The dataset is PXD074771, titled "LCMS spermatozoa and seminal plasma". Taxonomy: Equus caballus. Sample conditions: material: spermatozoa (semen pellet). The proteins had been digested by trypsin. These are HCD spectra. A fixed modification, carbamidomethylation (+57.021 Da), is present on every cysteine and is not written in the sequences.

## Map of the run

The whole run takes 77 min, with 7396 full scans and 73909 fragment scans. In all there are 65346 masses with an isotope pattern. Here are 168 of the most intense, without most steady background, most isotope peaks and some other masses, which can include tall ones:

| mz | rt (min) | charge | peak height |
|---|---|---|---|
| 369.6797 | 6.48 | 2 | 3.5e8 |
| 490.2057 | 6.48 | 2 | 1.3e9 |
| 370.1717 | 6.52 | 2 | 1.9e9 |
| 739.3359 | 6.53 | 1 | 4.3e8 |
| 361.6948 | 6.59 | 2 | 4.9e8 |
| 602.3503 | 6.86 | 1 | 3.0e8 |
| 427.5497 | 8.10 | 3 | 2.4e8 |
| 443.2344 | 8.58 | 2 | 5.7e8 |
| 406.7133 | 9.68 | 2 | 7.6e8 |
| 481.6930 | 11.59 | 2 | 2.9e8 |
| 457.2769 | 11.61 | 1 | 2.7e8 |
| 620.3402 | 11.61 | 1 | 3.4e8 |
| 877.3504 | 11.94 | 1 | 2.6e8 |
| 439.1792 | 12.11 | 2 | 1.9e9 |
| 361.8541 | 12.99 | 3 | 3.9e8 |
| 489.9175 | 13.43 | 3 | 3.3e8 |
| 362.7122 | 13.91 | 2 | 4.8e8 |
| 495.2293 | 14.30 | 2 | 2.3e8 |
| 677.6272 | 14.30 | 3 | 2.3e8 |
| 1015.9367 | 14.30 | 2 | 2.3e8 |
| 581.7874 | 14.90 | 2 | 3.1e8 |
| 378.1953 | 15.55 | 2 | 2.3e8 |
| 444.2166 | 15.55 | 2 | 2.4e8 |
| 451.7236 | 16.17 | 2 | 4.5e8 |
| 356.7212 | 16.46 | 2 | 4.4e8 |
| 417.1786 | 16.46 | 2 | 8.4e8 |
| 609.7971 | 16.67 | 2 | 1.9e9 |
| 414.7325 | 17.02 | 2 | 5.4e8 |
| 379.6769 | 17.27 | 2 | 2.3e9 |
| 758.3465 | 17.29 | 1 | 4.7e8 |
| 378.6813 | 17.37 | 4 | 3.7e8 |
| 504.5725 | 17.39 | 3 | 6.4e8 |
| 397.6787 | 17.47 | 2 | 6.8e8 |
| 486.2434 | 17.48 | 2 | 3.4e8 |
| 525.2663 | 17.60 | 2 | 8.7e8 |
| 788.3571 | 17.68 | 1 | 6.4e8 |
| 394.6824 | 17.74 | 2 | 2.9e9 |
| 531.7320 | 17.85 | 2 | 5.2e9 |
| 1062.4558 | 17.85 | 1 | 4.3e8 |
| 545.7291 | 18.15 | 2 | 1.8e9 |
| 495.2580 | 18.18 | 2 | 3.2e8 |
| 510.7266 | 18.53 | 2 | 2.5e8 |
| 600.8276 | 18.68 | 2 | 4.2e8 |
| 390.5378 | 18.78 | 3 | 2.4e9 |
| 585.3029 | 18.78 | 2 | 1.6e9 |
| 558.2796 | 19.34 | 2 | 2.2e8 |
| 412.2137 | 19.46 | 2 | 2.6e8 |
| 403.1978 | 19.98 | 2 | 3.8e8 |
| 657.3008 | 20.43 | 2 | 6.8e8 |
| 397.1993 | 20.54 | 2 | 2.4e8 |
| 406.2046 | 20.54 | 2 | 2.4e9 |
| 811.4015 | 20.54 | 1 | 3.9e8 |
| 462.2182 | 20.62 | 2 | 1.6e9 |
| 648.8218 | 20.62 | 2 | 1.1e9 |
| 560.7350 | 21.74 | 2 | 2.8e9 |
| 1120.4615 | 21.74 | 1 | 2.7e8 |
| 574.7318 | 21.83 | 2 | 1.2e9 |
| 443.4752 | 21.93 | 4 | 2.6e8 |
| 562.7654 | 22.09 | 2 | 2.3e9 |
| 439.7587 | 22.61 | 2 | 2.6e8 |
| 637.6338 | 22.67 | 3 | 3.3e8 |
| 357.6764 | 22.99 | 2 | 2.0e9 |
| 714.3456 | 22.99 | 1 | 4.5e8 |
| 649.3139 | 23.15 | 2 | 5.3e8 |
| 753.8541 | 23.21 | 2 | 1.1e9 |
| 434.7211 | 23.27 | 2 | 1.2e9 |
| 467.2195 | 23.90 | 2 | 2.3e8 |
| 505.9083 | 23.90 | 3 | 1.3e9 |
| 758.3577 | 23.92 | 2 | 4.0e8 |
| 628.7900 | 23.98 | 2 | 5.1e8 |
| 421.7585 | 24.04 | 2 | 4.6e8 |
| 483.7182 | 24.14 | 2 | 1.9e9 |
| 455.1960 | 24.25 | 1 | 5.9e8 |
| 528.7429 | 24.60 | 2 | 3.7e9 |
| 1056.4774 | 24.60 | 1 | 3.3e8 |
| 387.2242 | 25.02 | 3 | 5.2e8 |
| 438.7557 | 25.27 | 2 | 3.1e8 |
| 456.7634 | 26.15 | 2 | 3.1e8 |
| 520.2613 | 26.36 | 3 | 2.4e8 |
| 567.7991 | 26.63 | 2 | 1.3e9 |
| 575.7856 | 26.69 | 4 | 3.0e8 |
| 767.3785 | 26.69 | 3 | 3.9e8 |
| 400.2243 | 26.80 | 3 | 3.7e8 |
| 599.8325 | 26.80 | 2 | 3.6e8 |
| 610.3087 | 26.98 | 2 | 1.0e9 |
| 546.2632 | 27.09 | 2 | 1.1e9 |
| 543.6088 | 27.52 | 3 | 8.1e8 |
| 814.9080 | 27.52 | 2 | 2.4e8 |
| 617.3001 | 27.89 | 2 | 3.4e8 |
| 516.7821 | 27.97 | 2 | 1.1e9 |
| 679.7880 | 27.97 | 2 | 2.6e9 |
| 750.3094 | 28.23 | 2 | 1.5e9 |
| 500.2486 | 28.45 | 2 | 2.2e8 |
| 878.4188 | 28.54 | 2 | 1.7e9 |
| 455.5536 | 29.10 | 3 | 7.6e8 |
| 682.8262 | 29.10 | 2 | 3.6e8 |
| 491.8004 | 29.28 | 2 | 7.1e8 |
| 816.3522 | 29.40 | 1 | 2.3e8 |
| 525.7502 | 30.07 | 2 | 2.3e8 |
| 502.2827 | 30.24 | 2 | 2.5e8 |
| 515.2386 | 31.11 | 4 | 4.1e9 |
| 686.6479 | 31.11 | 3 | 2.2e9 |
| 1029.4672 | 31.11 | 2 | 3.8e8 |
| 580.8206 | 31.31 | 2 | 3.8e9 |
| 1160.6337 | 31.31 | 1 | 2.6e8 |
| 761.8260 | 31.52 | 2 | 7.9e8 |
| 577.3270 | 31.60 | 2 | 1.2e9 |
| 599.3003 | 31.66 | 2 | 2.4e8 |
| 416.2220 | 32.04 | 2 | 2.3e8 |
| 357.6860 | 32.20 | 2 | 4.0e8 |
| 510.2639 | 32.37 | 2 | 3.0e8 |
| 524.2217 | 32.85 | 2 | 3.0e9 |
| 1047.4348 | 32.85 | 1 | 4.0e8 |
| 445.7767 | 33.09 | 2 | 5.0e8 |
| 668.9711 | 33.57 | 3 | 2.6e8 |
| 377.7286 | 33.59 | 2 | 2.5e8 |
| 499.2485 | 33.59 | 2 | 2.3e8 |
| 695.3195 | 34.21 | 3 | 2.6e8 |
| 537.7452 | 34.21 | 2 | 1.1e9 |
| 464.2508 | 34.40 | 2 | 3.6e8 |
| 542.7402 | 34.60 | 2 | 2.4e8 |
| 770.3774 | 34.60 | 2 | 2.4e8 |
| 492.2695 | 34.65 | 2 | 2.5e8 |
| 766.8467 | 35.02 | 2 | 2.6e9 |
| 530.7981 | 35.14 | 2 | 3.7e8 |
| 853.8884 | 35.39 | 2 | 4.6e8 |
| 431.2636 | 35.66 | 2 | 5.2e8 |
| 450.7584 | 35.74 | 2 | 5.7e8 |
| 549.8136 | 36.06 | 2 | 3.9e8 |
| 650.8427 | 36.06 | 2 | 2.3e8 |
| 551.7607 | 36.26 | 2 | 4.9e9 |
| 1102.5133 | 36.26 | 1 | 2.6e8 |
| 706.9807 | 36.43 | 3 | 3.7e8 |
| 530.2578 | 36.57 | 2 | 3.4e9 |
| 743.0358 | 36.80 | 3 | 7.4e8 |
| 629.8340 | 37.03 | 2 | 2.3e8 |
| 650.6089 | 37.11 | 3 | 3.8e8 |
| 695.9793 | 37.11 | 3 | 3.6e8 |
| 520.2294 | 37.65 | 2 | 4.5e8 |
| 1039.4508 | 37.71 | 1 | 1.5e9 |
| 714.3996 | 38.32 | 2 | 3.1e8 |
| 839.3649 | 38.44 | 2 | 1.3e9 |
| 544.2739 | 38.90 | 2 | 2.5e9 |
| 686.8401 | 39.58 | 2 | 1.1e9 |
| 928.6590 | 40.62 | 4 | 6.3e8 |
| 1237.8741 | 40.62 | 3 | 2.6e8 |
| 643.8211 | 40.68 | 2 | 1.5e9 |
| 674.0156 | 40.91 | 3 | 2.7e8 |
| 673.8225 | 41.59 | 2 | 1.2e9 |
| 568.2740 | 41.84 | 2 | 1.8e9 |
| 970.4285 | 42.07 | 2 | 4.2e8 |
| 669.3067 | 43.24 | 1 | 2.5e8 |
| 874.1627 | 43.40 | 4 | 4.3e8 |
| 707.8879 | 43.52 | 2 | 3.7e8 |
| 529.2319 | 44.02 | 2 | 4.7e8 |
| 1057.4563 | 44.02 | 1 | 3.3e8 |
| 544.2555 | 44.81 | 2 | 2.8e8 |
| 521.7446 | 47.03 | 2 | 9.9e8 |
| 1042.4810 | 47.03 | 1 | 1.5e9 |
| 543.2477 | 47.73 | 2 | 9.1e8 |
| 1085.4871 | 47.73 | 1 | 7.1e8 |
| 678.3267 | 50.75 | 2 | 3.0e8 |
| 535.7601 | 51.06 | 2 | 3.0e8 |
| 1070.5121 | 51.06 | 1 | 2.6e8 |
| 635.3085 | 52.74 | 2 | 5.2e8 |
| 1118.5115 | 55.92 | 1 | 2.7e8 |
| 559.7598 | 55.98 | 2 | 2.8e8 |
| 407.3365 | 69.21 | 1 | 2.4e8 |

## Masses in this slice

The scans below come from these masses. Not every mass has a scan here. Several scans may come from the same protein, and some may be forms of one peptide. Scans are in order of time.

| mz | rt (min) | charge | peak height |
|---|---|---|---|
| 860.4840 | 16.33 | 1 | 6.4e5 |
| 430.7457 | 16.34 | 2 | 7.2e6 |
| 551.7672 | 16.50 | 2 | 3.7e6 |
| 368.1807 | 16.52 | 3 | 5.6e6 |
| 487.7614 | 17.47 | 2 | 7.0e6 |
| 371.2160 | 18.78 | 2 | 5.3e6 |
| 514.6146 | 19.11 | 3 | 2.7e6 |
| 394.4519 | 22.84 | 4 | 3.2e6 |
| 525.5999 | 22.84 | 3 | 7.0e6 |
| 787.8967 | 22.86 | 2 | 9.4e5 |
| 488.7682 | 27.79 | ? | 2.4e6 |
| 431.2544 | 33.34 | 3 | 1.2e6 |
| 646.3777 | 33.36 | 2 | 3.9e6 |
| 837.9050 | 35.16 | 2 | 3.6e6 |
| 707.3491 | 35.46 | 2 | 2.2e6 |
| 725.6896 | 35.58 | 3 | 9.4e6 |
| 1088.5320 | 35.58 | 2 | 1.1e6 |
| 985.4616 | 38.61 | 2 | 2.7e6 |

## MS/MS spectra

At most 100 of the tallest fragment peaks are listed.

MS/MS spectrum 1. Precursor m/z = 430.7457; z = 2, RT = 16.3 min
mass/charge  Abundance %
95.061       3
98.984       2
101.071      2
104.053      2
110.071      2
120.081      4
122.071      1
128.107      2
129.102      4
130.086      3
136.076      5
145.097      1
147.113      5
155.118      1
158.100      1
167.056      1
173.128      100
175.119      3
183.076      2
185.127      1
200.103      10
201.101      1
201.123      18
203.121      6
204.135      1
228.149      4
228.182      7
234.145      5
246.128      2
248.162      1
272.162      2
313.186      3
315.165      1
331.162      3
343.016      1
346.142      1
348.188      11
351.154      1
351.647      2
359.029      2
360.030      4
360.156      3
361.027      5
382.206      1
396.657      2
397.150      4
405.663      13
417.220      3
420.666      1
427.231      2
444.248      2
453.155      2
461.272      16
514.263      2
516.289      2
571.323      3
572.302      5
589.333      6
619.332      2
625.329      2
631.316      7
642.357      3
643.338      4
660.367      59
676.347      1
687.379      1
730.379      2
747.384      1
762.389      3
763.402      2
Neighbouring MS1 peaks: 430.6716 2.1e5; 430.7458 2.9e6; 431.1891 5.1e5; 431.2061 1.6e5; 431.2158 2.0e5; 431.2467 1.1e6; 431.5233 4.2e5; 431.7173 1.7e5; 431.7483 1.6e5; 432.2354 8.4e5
Fragment annotation:
y(1) +K: 147.113
y(2) +S: 234.145
y(3) +N: 348.188
y(4) +L: 461.272
y(5) +Q: 589.333
y(6) +A: 660.367
b(2) +SI: 201.123
b(3) +A: 272.162
y(1)-18: 129.102
y(1)-17: 130.086
y(3)-17: 331.162
y(4)-17: 444.248
y(5)-18: 571.323
y(5)-17: 572.302
y(6)-18: 642.357
y(6)-17: 643.338
b(4)-18: 382.206
a(2): 173.128
internal IA: 185.127
internal AQ: 200.103
internal IAQ: 313.186
internal LNS: 315.165
internal AQLN: 427.231
Q immonium: 101.071
Best hit: SIAQLNSK, very high
Source protein: Neprilysin (MME, F7B8E7)
Likely co-fragmented peptide: MVDVGGQR (2+), giving y(1) 175.119, b(3) 346.142, y(4) 417.220, y(5) 516.289, y(6) 631.316

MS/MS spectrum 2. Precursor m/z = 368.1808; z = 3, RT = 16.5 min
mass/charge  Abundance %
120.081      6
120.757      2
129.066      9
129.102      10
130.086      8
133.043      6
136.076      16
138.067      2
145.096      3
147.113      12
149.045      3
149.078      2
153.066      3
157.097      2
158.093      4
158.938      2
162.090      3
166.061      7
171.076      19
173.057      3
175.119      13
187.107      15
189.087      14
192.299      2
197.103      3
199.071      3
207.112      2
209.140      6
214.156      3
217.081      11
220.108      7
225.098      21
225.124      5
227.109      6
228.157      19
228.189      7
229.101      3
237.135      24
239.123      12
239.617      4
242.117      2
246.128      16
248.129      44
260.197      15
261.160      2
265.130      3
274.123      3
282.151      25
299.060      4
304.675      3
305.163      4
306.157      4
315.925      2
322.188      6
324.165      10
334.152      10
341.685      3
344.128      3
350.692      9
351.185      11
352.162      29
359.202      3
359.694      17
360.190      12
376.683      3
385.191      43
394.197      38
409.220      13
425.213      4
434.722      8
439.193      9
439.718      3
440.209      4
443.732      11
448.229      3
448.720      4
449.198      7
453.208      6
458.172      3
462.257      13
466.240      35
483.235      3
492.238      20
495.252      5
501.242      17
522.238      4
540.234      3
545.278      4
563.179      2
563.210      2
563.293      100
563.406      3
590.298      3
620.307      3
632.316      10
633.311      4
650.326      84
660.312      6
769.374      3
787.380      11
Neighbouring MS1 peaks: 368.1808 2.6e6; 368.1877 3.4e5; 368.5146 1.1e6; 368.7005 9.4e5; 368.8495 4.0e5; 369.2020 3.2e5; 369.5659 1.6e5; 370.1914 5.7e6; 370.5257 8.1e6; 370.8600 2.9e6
Fragment annotation:
y(1) +R: 175.119
y(2) +F: 322.188
y(3) +S: 409.220
y(4) +G: 466.240
y(5) +P: 563.293
y(5)^2: 282.151
y(6) +S: 650.326
y(7) +H: 787.380
y(7)^2: 394.197
y(8)^2 +V: 443.732
y(9)^2 +D: 501.242
b(2) +TD: 217.081
b(4) +VH: 453.208
b(4)^2: 227.109
b(5) +S: 540.234
y(1)-17: 158.093
y(2)-17: 305.163
y(4)-18: 448.229
y(5)-18: 545.278
y(6)-18: 632.316
y(7)-18: 769.374
y(7)-18^2: 385.191
y(8)-18^2: 434.722
y(9)-18^2: 492.238
b(2)-18: 199.071
b(5)-18: 522.238
a(2): 189.087
a(4): 425.213
internal HS-28: 197.103
internal VH-28: 209.140
internal HS: 225.098
internal VH: 237.135
internal VHS-18: 306.157
internal VHS: 324.165
internal DVH: 352.162
internal DVHS: 439.193
F immonium: 120.081
Best hit: TDVHSPGSFR, very high
Source protein: Neprilysin (MME, F7B8E7)

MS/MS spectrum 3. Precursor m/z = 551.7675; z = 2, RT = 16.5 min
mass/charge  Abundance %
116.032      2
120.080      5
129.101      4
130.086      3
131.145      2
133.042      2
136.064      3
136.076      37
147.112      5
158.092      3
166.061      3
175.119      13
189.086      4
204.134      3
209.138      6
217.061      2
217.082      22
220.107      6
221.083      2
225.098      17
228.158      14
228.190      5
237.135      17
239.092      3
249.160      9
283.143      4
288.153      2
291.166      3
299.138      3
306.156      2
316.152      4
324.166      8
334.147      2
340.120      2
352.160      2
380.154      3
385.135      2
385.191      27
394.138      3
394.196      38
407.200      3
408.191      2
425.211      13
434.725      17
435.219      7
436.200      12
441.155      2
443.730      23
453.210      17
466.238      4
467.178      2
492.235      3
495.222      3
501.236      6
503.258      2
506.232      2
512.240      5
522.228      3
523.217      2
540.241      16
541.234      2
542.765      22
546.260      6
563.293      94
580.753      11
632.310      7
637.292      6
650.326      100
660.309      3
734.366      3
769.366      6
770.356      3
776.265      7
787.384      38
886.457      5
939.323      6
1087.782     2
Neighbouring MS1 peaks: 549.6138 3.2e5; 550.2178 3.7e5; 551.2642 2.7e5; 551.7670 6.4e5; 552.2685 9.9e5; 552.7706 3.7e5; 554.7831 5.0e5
The same neutral mass as scan 2, at another charge and at about the same time. Shared peaks include scan 2's b(5), y(1), y(4), y(5), y(6), y(7), y(7)^2 and y(8)^2.
Fragment annotation:
y(1) +R: 175.119
y(4) +GSF: 466.238
y(5) +P: 563.293
y(6) +S: 650.326
y(7) +H: 787.384
y(7)^2: 394.196
y(8) +V: 886.457
y(8)^2: 443.730
b(2) +TD: 217.082
b(3) +V: 316.152
b(4) +H: 453.210
b(5) +S: 540.241
b(6) +P: 637.292
y(1)-17: 158.092
y(6)-18: 632.310
y(7)-17: 770.356
y(7)-18^2: 385.191
y(8)-18^2: 434.725
y(8)-17^2: 435.219
y(9)-18^2: 492.235
b(5)-18: 522.228
a(2): 189.086
a(3): 288.153
a(4): 425.211
parent-18^2: 542.765
internal VH-28: 209.138
internal HS: 225.098
internal VH: 237.135
internal VHS-18: 306.156
internal VHS: 324.166
internal DVH: 352.160
F immonium: 120.080
Best hit: TDVHSPGSFR, very high
Source protein: Neprilysin (MME, F7B8E7)

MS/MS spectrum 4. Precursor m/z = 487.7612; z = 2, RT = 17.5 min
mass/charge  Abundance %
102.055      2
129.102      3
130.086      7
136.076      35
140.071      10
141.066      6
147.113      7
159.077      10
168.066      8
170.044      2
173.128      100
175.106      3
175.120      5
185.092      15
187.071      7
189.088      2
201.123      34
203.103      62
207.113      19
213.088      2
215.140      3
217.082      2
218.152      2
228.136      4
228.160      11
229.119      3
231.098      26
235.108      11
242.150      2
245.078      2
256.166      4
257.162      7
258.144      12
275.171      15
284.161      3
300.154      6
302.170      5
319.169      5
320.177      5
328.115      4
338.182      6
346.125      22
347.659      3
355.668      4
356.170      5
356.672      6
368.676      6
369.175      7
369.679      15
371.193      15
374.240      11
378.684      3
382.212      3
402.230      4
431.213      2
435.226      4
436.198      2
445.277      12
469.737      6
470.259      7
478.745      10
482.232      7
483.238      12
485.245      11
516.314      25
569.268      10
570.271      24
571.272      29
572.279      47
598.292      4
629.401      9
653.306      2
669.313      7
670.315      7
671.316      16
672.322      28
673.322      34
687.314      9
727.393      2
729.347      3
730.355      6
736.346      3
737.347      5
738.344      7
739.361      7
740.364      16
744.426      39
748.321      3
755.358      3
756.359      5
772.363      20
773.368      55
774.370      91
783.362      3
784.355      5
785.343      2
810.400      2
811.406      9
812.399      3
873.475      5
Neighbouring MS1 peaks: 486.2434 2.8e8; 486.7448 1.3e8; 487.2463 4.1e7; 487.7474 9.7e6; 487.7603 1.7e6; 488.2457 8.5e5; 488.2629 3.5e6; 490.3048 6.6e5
Fragment annotation:
y(1) +K: 147.113
y(2) +Q: 275.171
y(3) +V: 374.240
y(4) +A: 445.277
y(5) +A: 516.314
y(6) +I: 629.401
y(7) +D: 744.426
y(8) +E: 873.475
b(2) +TE: 231.098
b(3) +D: 346.125
y(1)-18: 129.102
y(1)-17: 130.086
y(2)-18: 257.162
y(2)-17: 258.144
y(7)-17: 727.393
b(2)-18: 213.088
b(3)-18: 328.115
b(8)-18: 810.400
a(2): 203.103
internal AAV: 242.150
internal IAA: 256.166
internal DIA: 300.154
internal DIAA: 371.193
E immonium: 102.055
Best hit: TEDIAAVQK, very high
Source protein: Neprilysin (MME, F7B8E7)

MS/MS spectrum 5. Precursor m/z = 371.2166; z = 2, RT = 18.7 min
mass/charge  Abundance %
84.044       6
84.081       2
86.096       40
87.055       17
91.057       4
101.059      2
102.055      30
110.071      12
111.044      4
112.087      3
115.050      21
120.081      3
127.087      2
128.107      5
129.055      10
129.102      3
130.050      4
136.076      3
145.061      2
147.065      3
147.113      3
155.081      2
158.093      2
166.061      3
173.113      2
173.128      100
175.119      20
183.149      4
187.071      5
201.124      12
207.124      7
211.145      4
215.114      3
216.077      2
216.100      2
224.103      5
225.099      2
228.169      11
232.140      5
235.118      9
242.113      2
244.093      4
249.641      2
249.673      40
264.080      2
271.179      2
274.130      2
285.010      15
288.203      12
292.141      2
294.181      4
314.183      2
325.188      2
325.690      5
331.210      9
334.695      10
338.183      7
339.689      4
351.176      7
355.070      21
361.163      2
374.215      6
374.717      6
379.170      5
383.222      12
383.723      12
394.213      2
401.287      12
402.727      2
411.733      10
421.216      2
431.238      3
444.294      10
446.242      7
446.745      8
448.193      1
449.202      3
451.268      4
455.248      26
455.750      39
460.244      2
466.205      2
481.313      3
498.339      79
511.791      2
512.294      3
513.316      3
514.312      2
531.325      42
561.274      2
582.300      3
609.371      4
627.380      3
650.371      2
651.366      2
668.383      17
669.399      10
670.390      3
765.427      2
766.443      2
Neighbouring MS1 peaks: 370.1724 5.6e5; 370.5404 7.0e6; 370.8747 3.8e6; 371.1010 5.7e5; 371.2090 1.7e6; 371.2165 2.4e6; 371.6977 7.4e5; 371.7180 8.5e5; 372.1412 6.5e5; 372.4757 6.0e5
Fragment annotation:
y(1) +R: 175.119
y(2) +L: 288.203
y(3) +L: 401.287
y(4) +P: 498.339
y(4)^2: 249.673
y(5) +E: 627.380
b(2) +GG: 115.050
b(3) +E: 244.093
y(1)-17: 158.093
y(2)-17: 271.179
y(4)-17: 481.313
y(5)-18: 609.371
a(2): 87.055
a(3): 216.100
E-18 immonium: 84.044
L/I immonium: 86.096
E immonium: 102.055
R-17 immonium: 112.087
Best hit: GGEPLLR, very high
Source protein: Neprilysin (MME, F7B8E7)

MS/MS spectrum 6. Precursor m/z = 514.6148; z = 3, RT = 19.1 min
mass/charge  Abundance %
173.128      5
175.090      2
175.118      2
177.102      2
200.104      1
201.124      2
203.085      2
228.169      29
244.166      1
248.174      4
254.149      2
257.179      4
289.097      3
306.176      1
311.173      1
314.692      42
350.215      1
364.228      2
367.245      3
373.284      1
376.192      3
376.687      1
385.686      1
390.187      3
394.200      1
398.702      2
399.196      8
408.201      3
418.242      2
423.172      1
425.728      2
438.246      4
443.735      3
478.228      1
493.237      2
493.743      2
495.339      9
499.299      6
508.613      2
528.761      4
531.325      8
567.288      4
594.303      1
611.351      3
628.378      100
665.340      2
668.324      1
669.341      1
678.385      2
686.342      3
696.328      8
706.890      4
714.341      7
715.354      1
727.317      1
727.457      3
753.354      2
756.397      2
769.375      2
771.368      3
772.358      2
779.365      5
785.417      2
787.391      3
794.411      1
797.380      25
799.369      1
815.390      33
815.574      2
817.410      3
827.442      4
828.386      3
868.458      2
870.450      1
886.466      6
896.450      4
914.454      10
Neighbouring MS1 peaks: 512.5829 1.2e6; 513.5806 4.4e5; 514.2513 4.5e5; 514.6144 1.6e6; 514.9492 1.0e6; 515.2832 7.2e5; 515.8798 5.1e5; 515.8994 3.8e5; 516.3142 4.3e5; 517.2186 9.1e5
Fragment annotation: nothing assigned
Best hit: unknown

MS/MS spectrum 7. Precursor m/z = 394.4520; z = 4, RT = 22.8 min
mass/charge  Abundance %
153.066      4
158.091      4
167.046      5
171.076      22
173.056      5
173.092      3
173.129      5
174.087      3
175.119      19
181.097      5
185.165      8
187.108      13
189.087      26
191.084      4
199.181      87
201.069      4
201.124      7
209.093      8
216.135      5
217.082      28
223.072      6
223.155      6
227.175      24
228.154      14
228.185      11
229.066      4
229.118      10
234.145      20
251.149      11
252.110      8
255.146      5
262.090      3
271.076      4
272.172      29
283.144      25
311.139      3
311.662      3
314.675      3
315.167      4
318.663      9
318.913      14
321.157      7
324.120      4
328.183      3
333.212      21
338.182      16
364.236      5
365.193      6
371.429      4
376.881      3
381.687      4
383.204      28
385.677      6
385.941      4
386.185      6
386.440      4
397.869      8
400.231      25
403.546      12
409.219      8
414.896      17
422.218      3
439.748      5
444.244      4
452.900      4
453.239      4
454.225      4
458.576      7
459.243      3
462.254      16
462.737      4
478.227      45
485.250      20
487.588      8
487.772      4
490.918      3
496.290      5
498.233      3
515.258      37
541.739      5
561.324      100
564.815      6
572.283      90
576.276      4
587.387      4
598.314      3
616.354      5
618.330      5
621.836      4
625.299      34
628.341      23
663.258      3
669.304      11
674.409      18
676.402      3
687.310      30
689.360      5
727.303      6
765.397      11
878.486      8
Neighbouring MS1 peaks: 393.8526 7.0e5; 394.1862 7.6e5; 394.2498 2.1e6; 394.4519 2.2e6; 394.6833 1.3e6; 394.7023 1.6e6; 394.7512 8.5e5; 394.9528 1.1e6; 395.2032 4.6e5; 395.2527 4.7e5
Fragment annotation:
y(1) +R: 175.119
y(2) +P: 272.172
y(3) +Q: 400.231
y(4) +D: 515.258
y(5) +I: 628.341
y(5)^2: 314.675
y(6) +H: 765.397
y(6)^2: 383.204
y(7) +I: 878.486
y(7)^2: 439.748
y(8)^2 +I: 496.290
y(9)^2 +H: 564.815
y(9)^3: 376.881
y(10)^2 +N: 621.836
y(10)^3: 414.896
y(11)^3 +M: 458.576
y(12)^3 +S: 487.588
y(1)-17: 158.091
y(2)-17: 255.146
y(4)-17: 498.233
y(8)-17^2: 487.772
a(2): 174.087
internal HII: 364.236
internal NHI: 365.193
Best hit: NSMNHIIHIDQPR, very high
Source protein: Neprilysin (MME, F7B8E7)

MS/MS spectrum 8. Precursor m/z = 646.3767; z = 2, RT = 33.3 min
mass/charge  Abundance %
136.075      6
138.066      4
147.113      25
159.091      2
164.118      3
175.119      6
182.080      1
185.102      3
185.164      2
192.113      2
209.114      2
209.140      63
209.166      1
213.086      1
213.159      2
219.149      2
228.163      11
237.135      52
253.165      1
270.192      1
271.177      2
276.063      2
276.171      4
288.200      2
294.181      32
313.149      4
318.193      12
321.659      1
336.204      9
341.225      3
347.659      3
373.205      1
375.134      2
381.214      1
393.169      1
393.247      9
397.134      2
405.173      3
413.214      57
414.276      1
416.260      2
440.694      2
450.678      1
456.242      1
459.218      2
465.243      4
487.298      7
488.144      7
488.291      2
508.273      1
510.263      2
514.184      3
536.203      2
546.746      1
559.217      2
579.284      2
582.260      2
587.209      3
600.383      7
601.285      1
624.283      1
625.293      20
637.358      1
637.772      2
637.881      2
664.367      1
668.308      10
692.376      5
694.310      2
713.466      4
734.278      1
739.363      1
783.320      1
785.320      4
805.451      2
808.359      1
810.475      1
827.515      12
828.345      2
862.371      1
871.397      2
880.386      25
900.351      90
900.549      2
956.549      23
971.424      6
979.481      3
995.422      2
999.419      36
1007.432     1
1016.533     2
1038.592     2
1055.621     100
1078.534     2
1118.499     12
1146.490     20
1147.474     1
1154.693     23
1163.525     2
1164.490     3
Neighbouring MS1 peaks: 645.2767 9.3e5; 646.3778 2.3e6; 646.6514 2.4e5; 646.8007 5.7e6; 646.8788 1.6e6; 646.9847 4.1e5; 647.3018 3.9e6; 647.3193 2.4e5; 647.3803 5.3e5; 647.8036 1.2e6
Fragment annotation:
y(1) +R: 175.119
y(2) +I: 288.200
y(3) +Q: 416.260
y(4) +A: 487.298
y(5) +I: 600.383
y(6) +L: 713.466
y(7) +N: 827.515
y(8) +E: 956.549
y(9) +V: 1055.621
y(10) +V: 1154.693
b(2) +HV: 237.135
b(3) +V: 336.204
b(4) +E: 465.243
b(5) +N: 579.284
b(6) +L: 692.376
b(7) +I: 805.451
y(2)-18: 270.192
y(2)-17: 271.177
y(7)-17: 810.475
y(9)-17: 1038.592
b(3)-18: 318.193
a(2): 209.140
internal VENL: 456.242
Best hit: HVVENLIAQIR, very high
Source protein: Neprilysin (MME, F7B8E7)

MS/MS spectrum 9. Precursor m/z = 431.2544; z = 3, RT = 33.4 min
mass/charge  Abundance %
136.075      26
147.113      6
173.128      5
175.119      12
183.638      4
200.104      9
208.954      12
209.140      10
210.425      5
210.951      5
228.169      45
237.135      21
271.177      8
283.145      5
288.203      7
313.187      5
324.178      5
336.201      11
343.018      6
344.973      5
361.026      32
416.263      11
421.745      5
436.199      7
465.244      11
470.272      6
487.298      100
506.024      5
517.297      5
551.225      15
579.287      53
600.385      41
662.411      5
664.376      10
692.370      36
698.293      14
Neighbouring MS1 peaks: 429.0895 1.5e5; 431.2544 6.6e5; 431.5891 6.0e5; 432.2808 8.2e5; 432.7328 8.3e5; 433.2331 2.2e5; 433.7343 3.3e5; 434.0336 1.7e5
The same neutral mass as scan 8, at another charge and at about the same time. The peaks in common include that scan's b(4), b(5), b(6), y(1), y(2), y(3), y(4) and y(5).
Fragment annotation:
y(1) +R: 175.119
y(2) +I: 288.203
y(3) +Q: 416.263
y(4) +A: 487.298
y(5) +I: 600.385
b(2) +HV: 237.135
b(3) +V: 336.201
b(4) +E: 465.244
b(5) +N: 579.287
b(6) +L: 692.370
y(2)-17: 271.177
y(4)-17: 470.272
a(2): 209.140
a(6): 664.376
internal AQ: 200.104
internal IAQ: 313.187
Best hit: HVVENLIAQIR, very high
Source protein: Neprilysin (MME, F7B8E7)

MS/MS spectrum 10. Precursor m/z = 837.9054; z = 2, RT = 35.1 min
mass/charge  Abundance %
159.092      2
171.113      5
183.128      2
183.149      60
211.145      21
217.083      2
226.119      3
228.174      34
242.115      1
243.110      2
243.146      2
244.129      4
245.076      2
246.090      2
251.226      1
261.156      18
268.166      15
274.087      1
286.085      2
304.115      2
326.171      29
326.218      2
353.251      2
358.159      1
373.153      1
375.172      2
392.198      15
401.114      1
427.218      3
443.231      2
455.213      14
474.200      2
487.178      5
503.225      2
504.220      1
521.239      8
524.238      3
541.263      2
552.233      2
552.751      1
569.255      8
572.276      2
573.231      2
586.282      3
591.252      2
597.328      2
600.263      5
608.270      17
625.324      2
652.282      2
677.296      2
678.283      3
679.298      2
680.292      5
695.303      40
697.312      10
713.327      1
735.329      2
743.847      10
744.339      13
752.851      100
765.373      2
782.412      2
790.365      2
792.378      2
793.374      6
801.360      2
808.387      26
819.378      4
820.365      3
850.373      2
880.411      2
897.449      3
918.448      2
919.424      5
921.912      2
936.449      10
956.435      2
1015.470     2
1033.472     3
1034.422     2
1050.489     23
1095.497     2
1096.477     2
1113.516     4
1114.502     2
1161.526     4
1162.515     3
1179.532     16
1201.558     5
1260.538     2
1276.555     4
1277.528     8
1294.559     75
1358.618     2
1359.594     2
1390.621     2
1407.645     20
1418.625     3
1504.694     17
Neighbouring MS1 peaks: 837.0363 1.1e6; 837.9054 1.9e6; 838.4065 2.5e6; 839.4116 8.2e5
Fragment annotation:
y(2) +NK: 261.156
y(3) +M: 392.198
y(4) +E: 521.239
y(5) +S: 608.270
y(6) +S: 695.303
y(7) +L: 808.387
y(8) +Q: 936.449
y(9) +N: 1050.489
y(10) +E: 1179.532
y(11) +D: 1294.559
y(12) +I: 1407.645
y(13) +P: 1504.694
y(13)^2: 752.851
b(2) +GL: 171.113
b(3) +P: 268.166
b(6) +IDE: 625.324
y(2)-18: 243.146
y(2)-17: 244.129
y(3)-17: 375.172
y(4)-18: 503.225
y(6)-18: 677.296
y(6)-17: 678.283
y(8)-17: 919.424
y(9)-17: 1033.472
y(10)-18: 1161.526
y(10)-17: 1162.515
y(11)-18: 1276.555
y(11)-17: 1277.528
y(12)-17: 1390.621
y(13)-18^2: 743.847
y(13)-17^2: 744.339
a(6): 597.328
internal LP-28: 183.149
internal LP: 211.145
internal SE: 217.083
internal NQ: 243.110
internal DE: 245.076
internal MN: 246.090
internal SSE: 304.115
internal PID: 326.171
internal IDE: 358.159
internal PIDE: 455.213
internal DENQ: 487.178
internal PIDEN: 569.255
internal PIDENQ: 697.312
Best hit: GLPIDENQLSSEMNK, very high
Source protein: Neprilysin (MME, F7B8E7)

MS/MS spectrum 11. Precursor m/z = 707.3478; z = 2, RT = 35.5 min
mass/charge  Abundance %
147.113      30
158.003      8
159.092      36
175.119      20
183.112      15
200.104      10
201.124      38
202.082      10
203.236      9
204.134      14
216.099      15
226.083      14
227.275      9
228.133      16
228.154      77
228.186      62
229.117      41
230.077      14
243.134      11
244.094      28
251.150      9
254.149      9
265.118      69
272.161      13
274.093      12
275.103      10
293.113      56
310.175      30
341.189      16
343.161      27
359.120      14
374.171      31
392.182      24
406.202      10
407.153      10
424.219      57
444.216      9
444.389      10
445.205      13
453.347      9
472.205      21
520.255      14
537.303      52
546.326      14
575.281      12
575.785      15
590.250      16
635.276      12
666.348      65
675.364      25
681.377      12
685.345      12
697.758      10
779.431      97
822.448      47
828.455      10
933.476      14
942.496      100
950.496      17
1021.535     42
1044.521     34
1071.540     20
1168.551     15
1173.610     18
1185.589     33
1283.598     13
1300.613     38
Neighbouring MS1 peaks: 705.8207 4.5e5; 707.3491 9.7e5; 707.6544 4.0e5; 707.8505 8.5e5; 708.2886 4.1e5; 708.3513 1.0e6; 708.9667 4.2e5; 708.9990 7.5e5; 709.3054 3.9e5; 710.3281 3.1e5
Fragment annotation:
y(1) +K: 147.113
y(2) +Y: 310.175
y(3) +N: 424.219
y(4) +L: 537.303
y(5) +E: 666.348
y(6) +L: 779.431
y(7) +Y: 942.496
y(8) +E: 1071.540
y(9) +N: 1185.589
y(10) +D: 1300.613
b(2) +LD: 229.117
b(3) +N: 343.161
b(4) +E: 472.205
b(5) +Y: 635.276
y(9)-17: 1168.551
y(10)-17: 1283.598
a(2): 201.124
internal DN-28: 202.082
internal NE-28: 216.099
internal NE-18: 226.083
internal LN: 228.133
internal DN: 230.077
internal LE: 243.134
internal NE: 244.094
internal EY-28: 265.118
internal EY-18: 275.103
internal EY: 293.113
internal DNE: 359.120
Best hit: LDNEYLELNYK, very high
Source protein: Neprilysin (MME, F7B8E7)

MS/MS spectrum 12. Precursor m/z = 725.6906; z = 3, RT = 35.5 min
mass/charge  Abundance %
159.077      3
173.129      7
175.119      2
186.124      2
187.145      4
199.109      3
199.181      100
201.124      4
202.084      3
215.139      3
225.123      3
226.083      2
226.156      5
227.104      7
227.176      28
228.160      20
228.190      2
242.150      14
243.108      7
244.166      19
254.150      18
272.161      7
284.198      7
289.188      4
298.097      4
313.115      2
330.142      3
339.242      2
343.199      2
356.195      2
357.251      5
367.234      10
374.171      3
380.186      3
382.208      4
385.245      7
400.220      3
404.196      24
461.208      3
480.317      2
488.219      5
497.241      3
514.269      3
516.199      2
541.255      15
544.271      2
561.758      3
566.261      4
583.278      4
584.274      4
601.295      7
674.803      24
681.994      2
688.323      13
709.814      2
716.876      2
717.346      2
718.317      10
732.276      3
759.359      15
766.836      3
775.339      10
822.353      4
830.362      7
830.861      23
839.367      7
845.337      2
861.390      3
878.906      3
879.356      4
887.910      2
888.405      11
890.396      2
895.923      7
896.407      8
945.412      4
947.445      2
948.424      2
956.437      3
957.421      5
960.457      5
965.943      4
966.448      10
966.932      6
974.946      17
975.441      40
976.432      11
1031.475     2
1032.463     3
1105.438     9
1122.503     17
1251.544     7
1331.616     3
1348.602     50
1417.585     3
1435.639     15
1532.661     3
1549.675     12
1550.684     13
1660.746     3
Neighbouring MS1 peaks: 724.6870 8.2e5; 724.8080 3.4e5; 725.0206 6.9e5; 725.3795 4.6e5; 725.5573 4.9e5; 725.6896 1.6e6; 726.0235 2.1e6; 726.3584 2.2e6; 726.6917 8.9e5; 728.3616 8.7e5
Fragment annotation:
y(2) +PK: 244.166
y(3) +C: 404.196
y(4) +H: 541.255
y(5) +F: 688.323
y(6) +A: 759.359
y(6)^2: 380.186
y(7) +E: 888.405
y(8) +S: 975.441
y(8)^2: 488.219
y(9) +F: 1122.503
y(9)^2: 561.758
y(10) +E: 1251.544
y(11) +P: 1348.602
y(11)^2: 674.803
y(12) +S: 1435.639
y(12)^2: 718.317
y(13) +N: 1549.675
y(13)^2: 775.339
y(14)^2 +Q: 839.367
y(15)^2 +L: 895.923
y(17)^2 +GT: 974.946
y(18)^2 +I: 1031.475
b(2) +II: 227.176
b(3) +G: 284.198
b(4) +T: 385.245
b(17)^2: 966.448
y(2)-18: 226.156
y(8)-18: 957.421
y(12)-17^2: 709.814
y(13)-17: 1532.661
y(13)-17^2: 766.836
y(14)-18^2: 830.362
y(14)-17^2: 830.861
y(17)-18^2: 965.943
b(4)-18: 367.234
b(5)-18: 480.317
a(2): 199.181
a(4): 357.251
internal GT: 159.077
internal TL-28: 187.145
internal PE-28: 199.109
internal NS: 202.084
internal TL: 215.139
internal PE: 227.104
internal LQ: 242.150
internal QN: 243.108
internal IGT-18: 254.150
internal IGT: 272.161
internal HC: 298.097
internal QNS: 330.142
internal TLQ: 343.199
internal LQN: 356.195
internal PEF: 374.171
internal GTLQ: 400.220
internal AFHC: 516.199
y(13)+i: 1550.684
Best hit: IIGTLQNSPEFSEAFHCPK, very high
Source protein: Neprilysin (MME, F7B8E7)

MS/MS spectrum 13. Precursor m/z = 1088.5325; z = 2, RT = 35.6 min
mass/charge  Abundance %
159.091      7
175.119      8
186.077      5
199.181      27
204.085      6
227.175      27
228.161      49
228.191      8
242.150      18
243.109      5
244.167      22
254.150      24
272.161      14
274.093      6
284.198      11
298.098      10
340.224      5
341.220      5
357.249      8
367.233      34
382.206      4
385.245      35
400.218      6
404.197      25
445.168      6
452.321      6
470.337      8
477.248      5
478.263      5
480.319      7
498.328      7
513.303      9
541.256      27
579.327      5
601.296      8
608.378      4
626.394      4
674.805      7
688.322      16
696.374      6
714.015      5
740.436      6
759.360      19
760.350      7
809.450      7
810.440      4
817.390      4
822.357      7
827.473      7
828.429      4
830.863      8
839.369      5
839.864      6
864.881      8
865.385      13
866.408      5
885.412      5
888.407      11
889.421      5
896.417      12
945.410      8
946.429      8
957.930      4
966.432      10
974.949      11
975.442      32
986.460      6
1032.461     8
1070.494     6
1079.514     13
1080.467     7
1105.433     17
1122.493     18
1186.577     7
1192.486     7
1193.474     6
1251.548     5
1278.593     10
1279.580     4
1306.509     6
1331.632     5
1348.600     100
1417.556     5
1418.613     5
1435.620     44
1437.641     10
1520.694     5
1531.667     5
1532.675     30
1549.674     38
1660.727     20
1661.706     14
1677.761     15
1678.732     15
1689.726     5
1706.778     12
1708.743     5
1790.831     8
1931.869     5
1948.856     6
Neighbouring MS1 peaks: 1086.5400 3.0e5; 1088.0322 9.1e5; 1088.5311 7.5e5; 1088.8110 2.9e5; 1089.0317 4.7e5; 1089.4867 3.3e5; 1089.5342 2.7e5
Fragment annotation:
y(2) +PK: 244.167
y(3) +C: 404.197
y(4) +H: 541.256
y(5) +F: 688.322
y(6) +A: 759.360
y(7) +E: 888.407
y(8) +S: 975.442
y(9) +F: 1122.493
y(10) +E: 1251.548
y(11) +P: 1348.600
y(11)^2: 674.805
y(12) +S: 1435.620
y(13) +N: 1549.674
y(14) +Q: 1677.761
y(14)^2: 839.369
y(15) +L: 1790.831
y(16)^2 +T: 946.429
y(17) +G: 1948.856
y(17)^2: 974.949
b(2) +II: 227.175
b(3) +G: 284.198
b(4) +T: 385.245
b(5) +L: 498.328
b(6) +Q: 626.394
b(7) +N: 740.436
b(8) +S: 827.473
b(17): 1931.869
y(12)-17: 1418.613
y(13)-18: 1531.667
y(13)-17: 1532.675
y(14)-17: 1660.727
y(14)-17^2: 830.863
y(17)-17^2: 966.432
b(4)-18: 367.233
b(5)-18: 480.319
b(6)-18: 608.378
b(8)-18: 809.450
b(8)-17: 810.440
b(17)-17^2: 957.930
a(2): 199.181
a(4): 357.249
a(5): 470.337
parent-17^2: 1079.514
internal LQ: 242.150
internal QN: 243.109
internal IGT-18: 254.150
internal IGT: 272.161
internal HC: 298.098
internal GTLQ: 400.218
internal FHC: 445.168
y(14)^2+i: 839.864
Best hit: IIGTLQNSPEFSEAFHCPK picked at isotope +1, very high
Source protein: Neprilysin (MME, F7B8E7)

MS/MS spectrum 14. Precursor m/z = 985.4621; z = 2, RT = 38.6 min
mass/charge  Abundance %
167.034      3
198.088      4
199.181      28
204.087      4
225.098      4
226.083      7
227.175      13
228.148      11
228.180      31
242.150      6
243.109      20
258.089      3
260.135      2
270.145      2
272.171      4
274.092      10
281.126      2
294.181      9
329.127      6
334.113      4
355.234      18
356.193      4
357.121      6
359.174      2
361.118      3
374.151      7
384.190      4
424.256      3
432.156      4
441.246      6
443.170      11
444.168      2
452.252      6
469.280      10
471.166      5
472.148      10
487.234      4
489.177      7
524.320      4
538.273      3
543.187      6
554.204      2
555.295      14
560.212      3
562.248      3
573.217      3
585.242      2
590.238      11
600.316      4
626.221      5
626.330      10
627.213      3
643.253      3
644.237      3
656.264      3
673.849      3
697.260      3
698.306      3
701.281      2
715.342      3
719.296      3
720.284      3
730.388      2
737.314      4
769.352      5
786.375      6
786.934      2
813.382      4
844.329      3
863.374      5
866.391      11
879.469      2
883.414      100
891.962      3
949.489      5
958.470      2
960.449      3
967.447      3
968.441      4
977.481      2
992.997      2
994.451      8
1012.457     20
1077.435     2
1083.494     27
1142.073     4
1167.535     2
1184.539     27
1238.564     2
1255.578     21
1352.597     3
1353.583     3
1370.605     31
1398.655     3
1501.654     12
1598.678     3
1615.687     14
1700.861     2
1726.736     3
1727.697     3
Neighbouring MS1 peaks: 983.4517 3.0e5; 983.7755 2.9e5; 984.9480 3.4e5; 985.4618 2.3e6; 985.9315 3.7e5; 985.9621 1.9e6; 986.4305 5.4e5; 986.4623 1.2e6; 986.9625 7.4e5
Fragment annotation:
y(2) +FK: 294.181
y(3) +F: 441.246
y(4) +N: 555.295
y(5) +A: 626.330
y(7) +PC: 883.414
y(8) +E: 1012.457
y(9) +A: 1083.494
y(11) +AT: 1255.578
y(12) +D: 1370.605
y(13) +M: 1501.654
y(14) +N: 1615.687
b(2) +LI: 227.175
b(3) +Q: 355.234
b(4) +N: 469.280
b(5) +M: 600.316
b(6) +D: 715.342
b(7) +A: 786.375
b(9) +TA: 958.470
y(4)-17: 538.273
y(7)-17: 866.391
y(8)-18: 994.451
y(11)-17: 1238.564
y(12)-18: 1352.597
y(12)-17: 1353.583
y(14)-17: 1598.678
y(15)-17: 1726.736
y(15)-18^2: 863.374
b(4)-17: 452.252
b(7)-17: 769.352
b(11)-17: 1167.535
a(2): 199.181
internal IQ: 242.150
internal QN: 243.109
internal PC: 258.089
internal PCA: 329.127
internal IQN: 356.193
internal NMD: 361.118
internal QNM: 374.151
internal NMDA: 432.156
internal PCAN: 443.170
internal IQNM: 487.234
internal QNMD: 489.177
internal PCANF: 590.238
Best hit: LIQNMDATAEPCANFFK, very high
Source protein: Neprilysin (MME, F7B8E7)

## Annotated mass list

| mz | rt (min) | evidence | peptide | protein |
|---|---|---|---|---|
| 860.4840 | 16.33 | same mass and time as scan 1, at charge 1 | SIAQLNSK | MME |
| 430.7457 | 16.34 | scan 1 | SIAQLNSK | MME |
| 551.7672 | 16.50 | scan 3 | TDVHSPGSFR | MME |
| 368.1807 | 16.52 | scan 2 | TDVHSPGSFR | MME |
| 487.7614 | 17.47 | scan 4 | TEDIAAVQK | MME |
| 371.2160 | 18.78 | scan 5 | GGEPLLR | MME |
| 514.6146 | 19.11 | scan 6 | no label | - |
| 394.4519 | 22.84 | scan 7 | NSMNHIIHIDQPR | MME |
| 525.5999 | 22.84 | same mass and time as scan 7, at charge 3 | NSMNHIIHIDQPR | MME |
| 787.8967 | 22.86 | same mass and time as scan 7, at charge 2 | NSMNHIIHIDQPR | MME |
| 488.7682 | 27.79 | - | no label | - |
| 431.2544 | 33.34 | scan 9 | HVVENLIAQIR | MME |
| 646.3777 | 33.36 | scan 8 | HVVENLIAQIR | MME |
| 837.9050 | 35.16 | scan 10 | GLPIDENQLSSEMNK | MME |
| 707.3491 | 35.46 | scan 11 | LDNEYLELNYK | MME |
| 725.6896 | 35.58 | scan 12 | IIGTLQNSPEFSEAFHCPK | MME |
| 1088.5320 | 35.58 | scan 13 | IIGTLQNSPEFSEAFHCPK picked at isotope +1 | MME |
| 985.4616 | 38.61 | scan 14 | LIQNMDATAEPCANFFK | MME |

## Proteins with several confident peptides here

- Scans 1, 2, 3, 4, 5, 7, 8, 9, 10, 11, 12, 13 and 14: 10 peptides of Neprilysin (MME, F7B8E7). These scans cover residues 69-85, 127-135, 153-159, 187-194, 211-223, 261-275, 438-448, 493-503 and 709-737 of its 750 residues.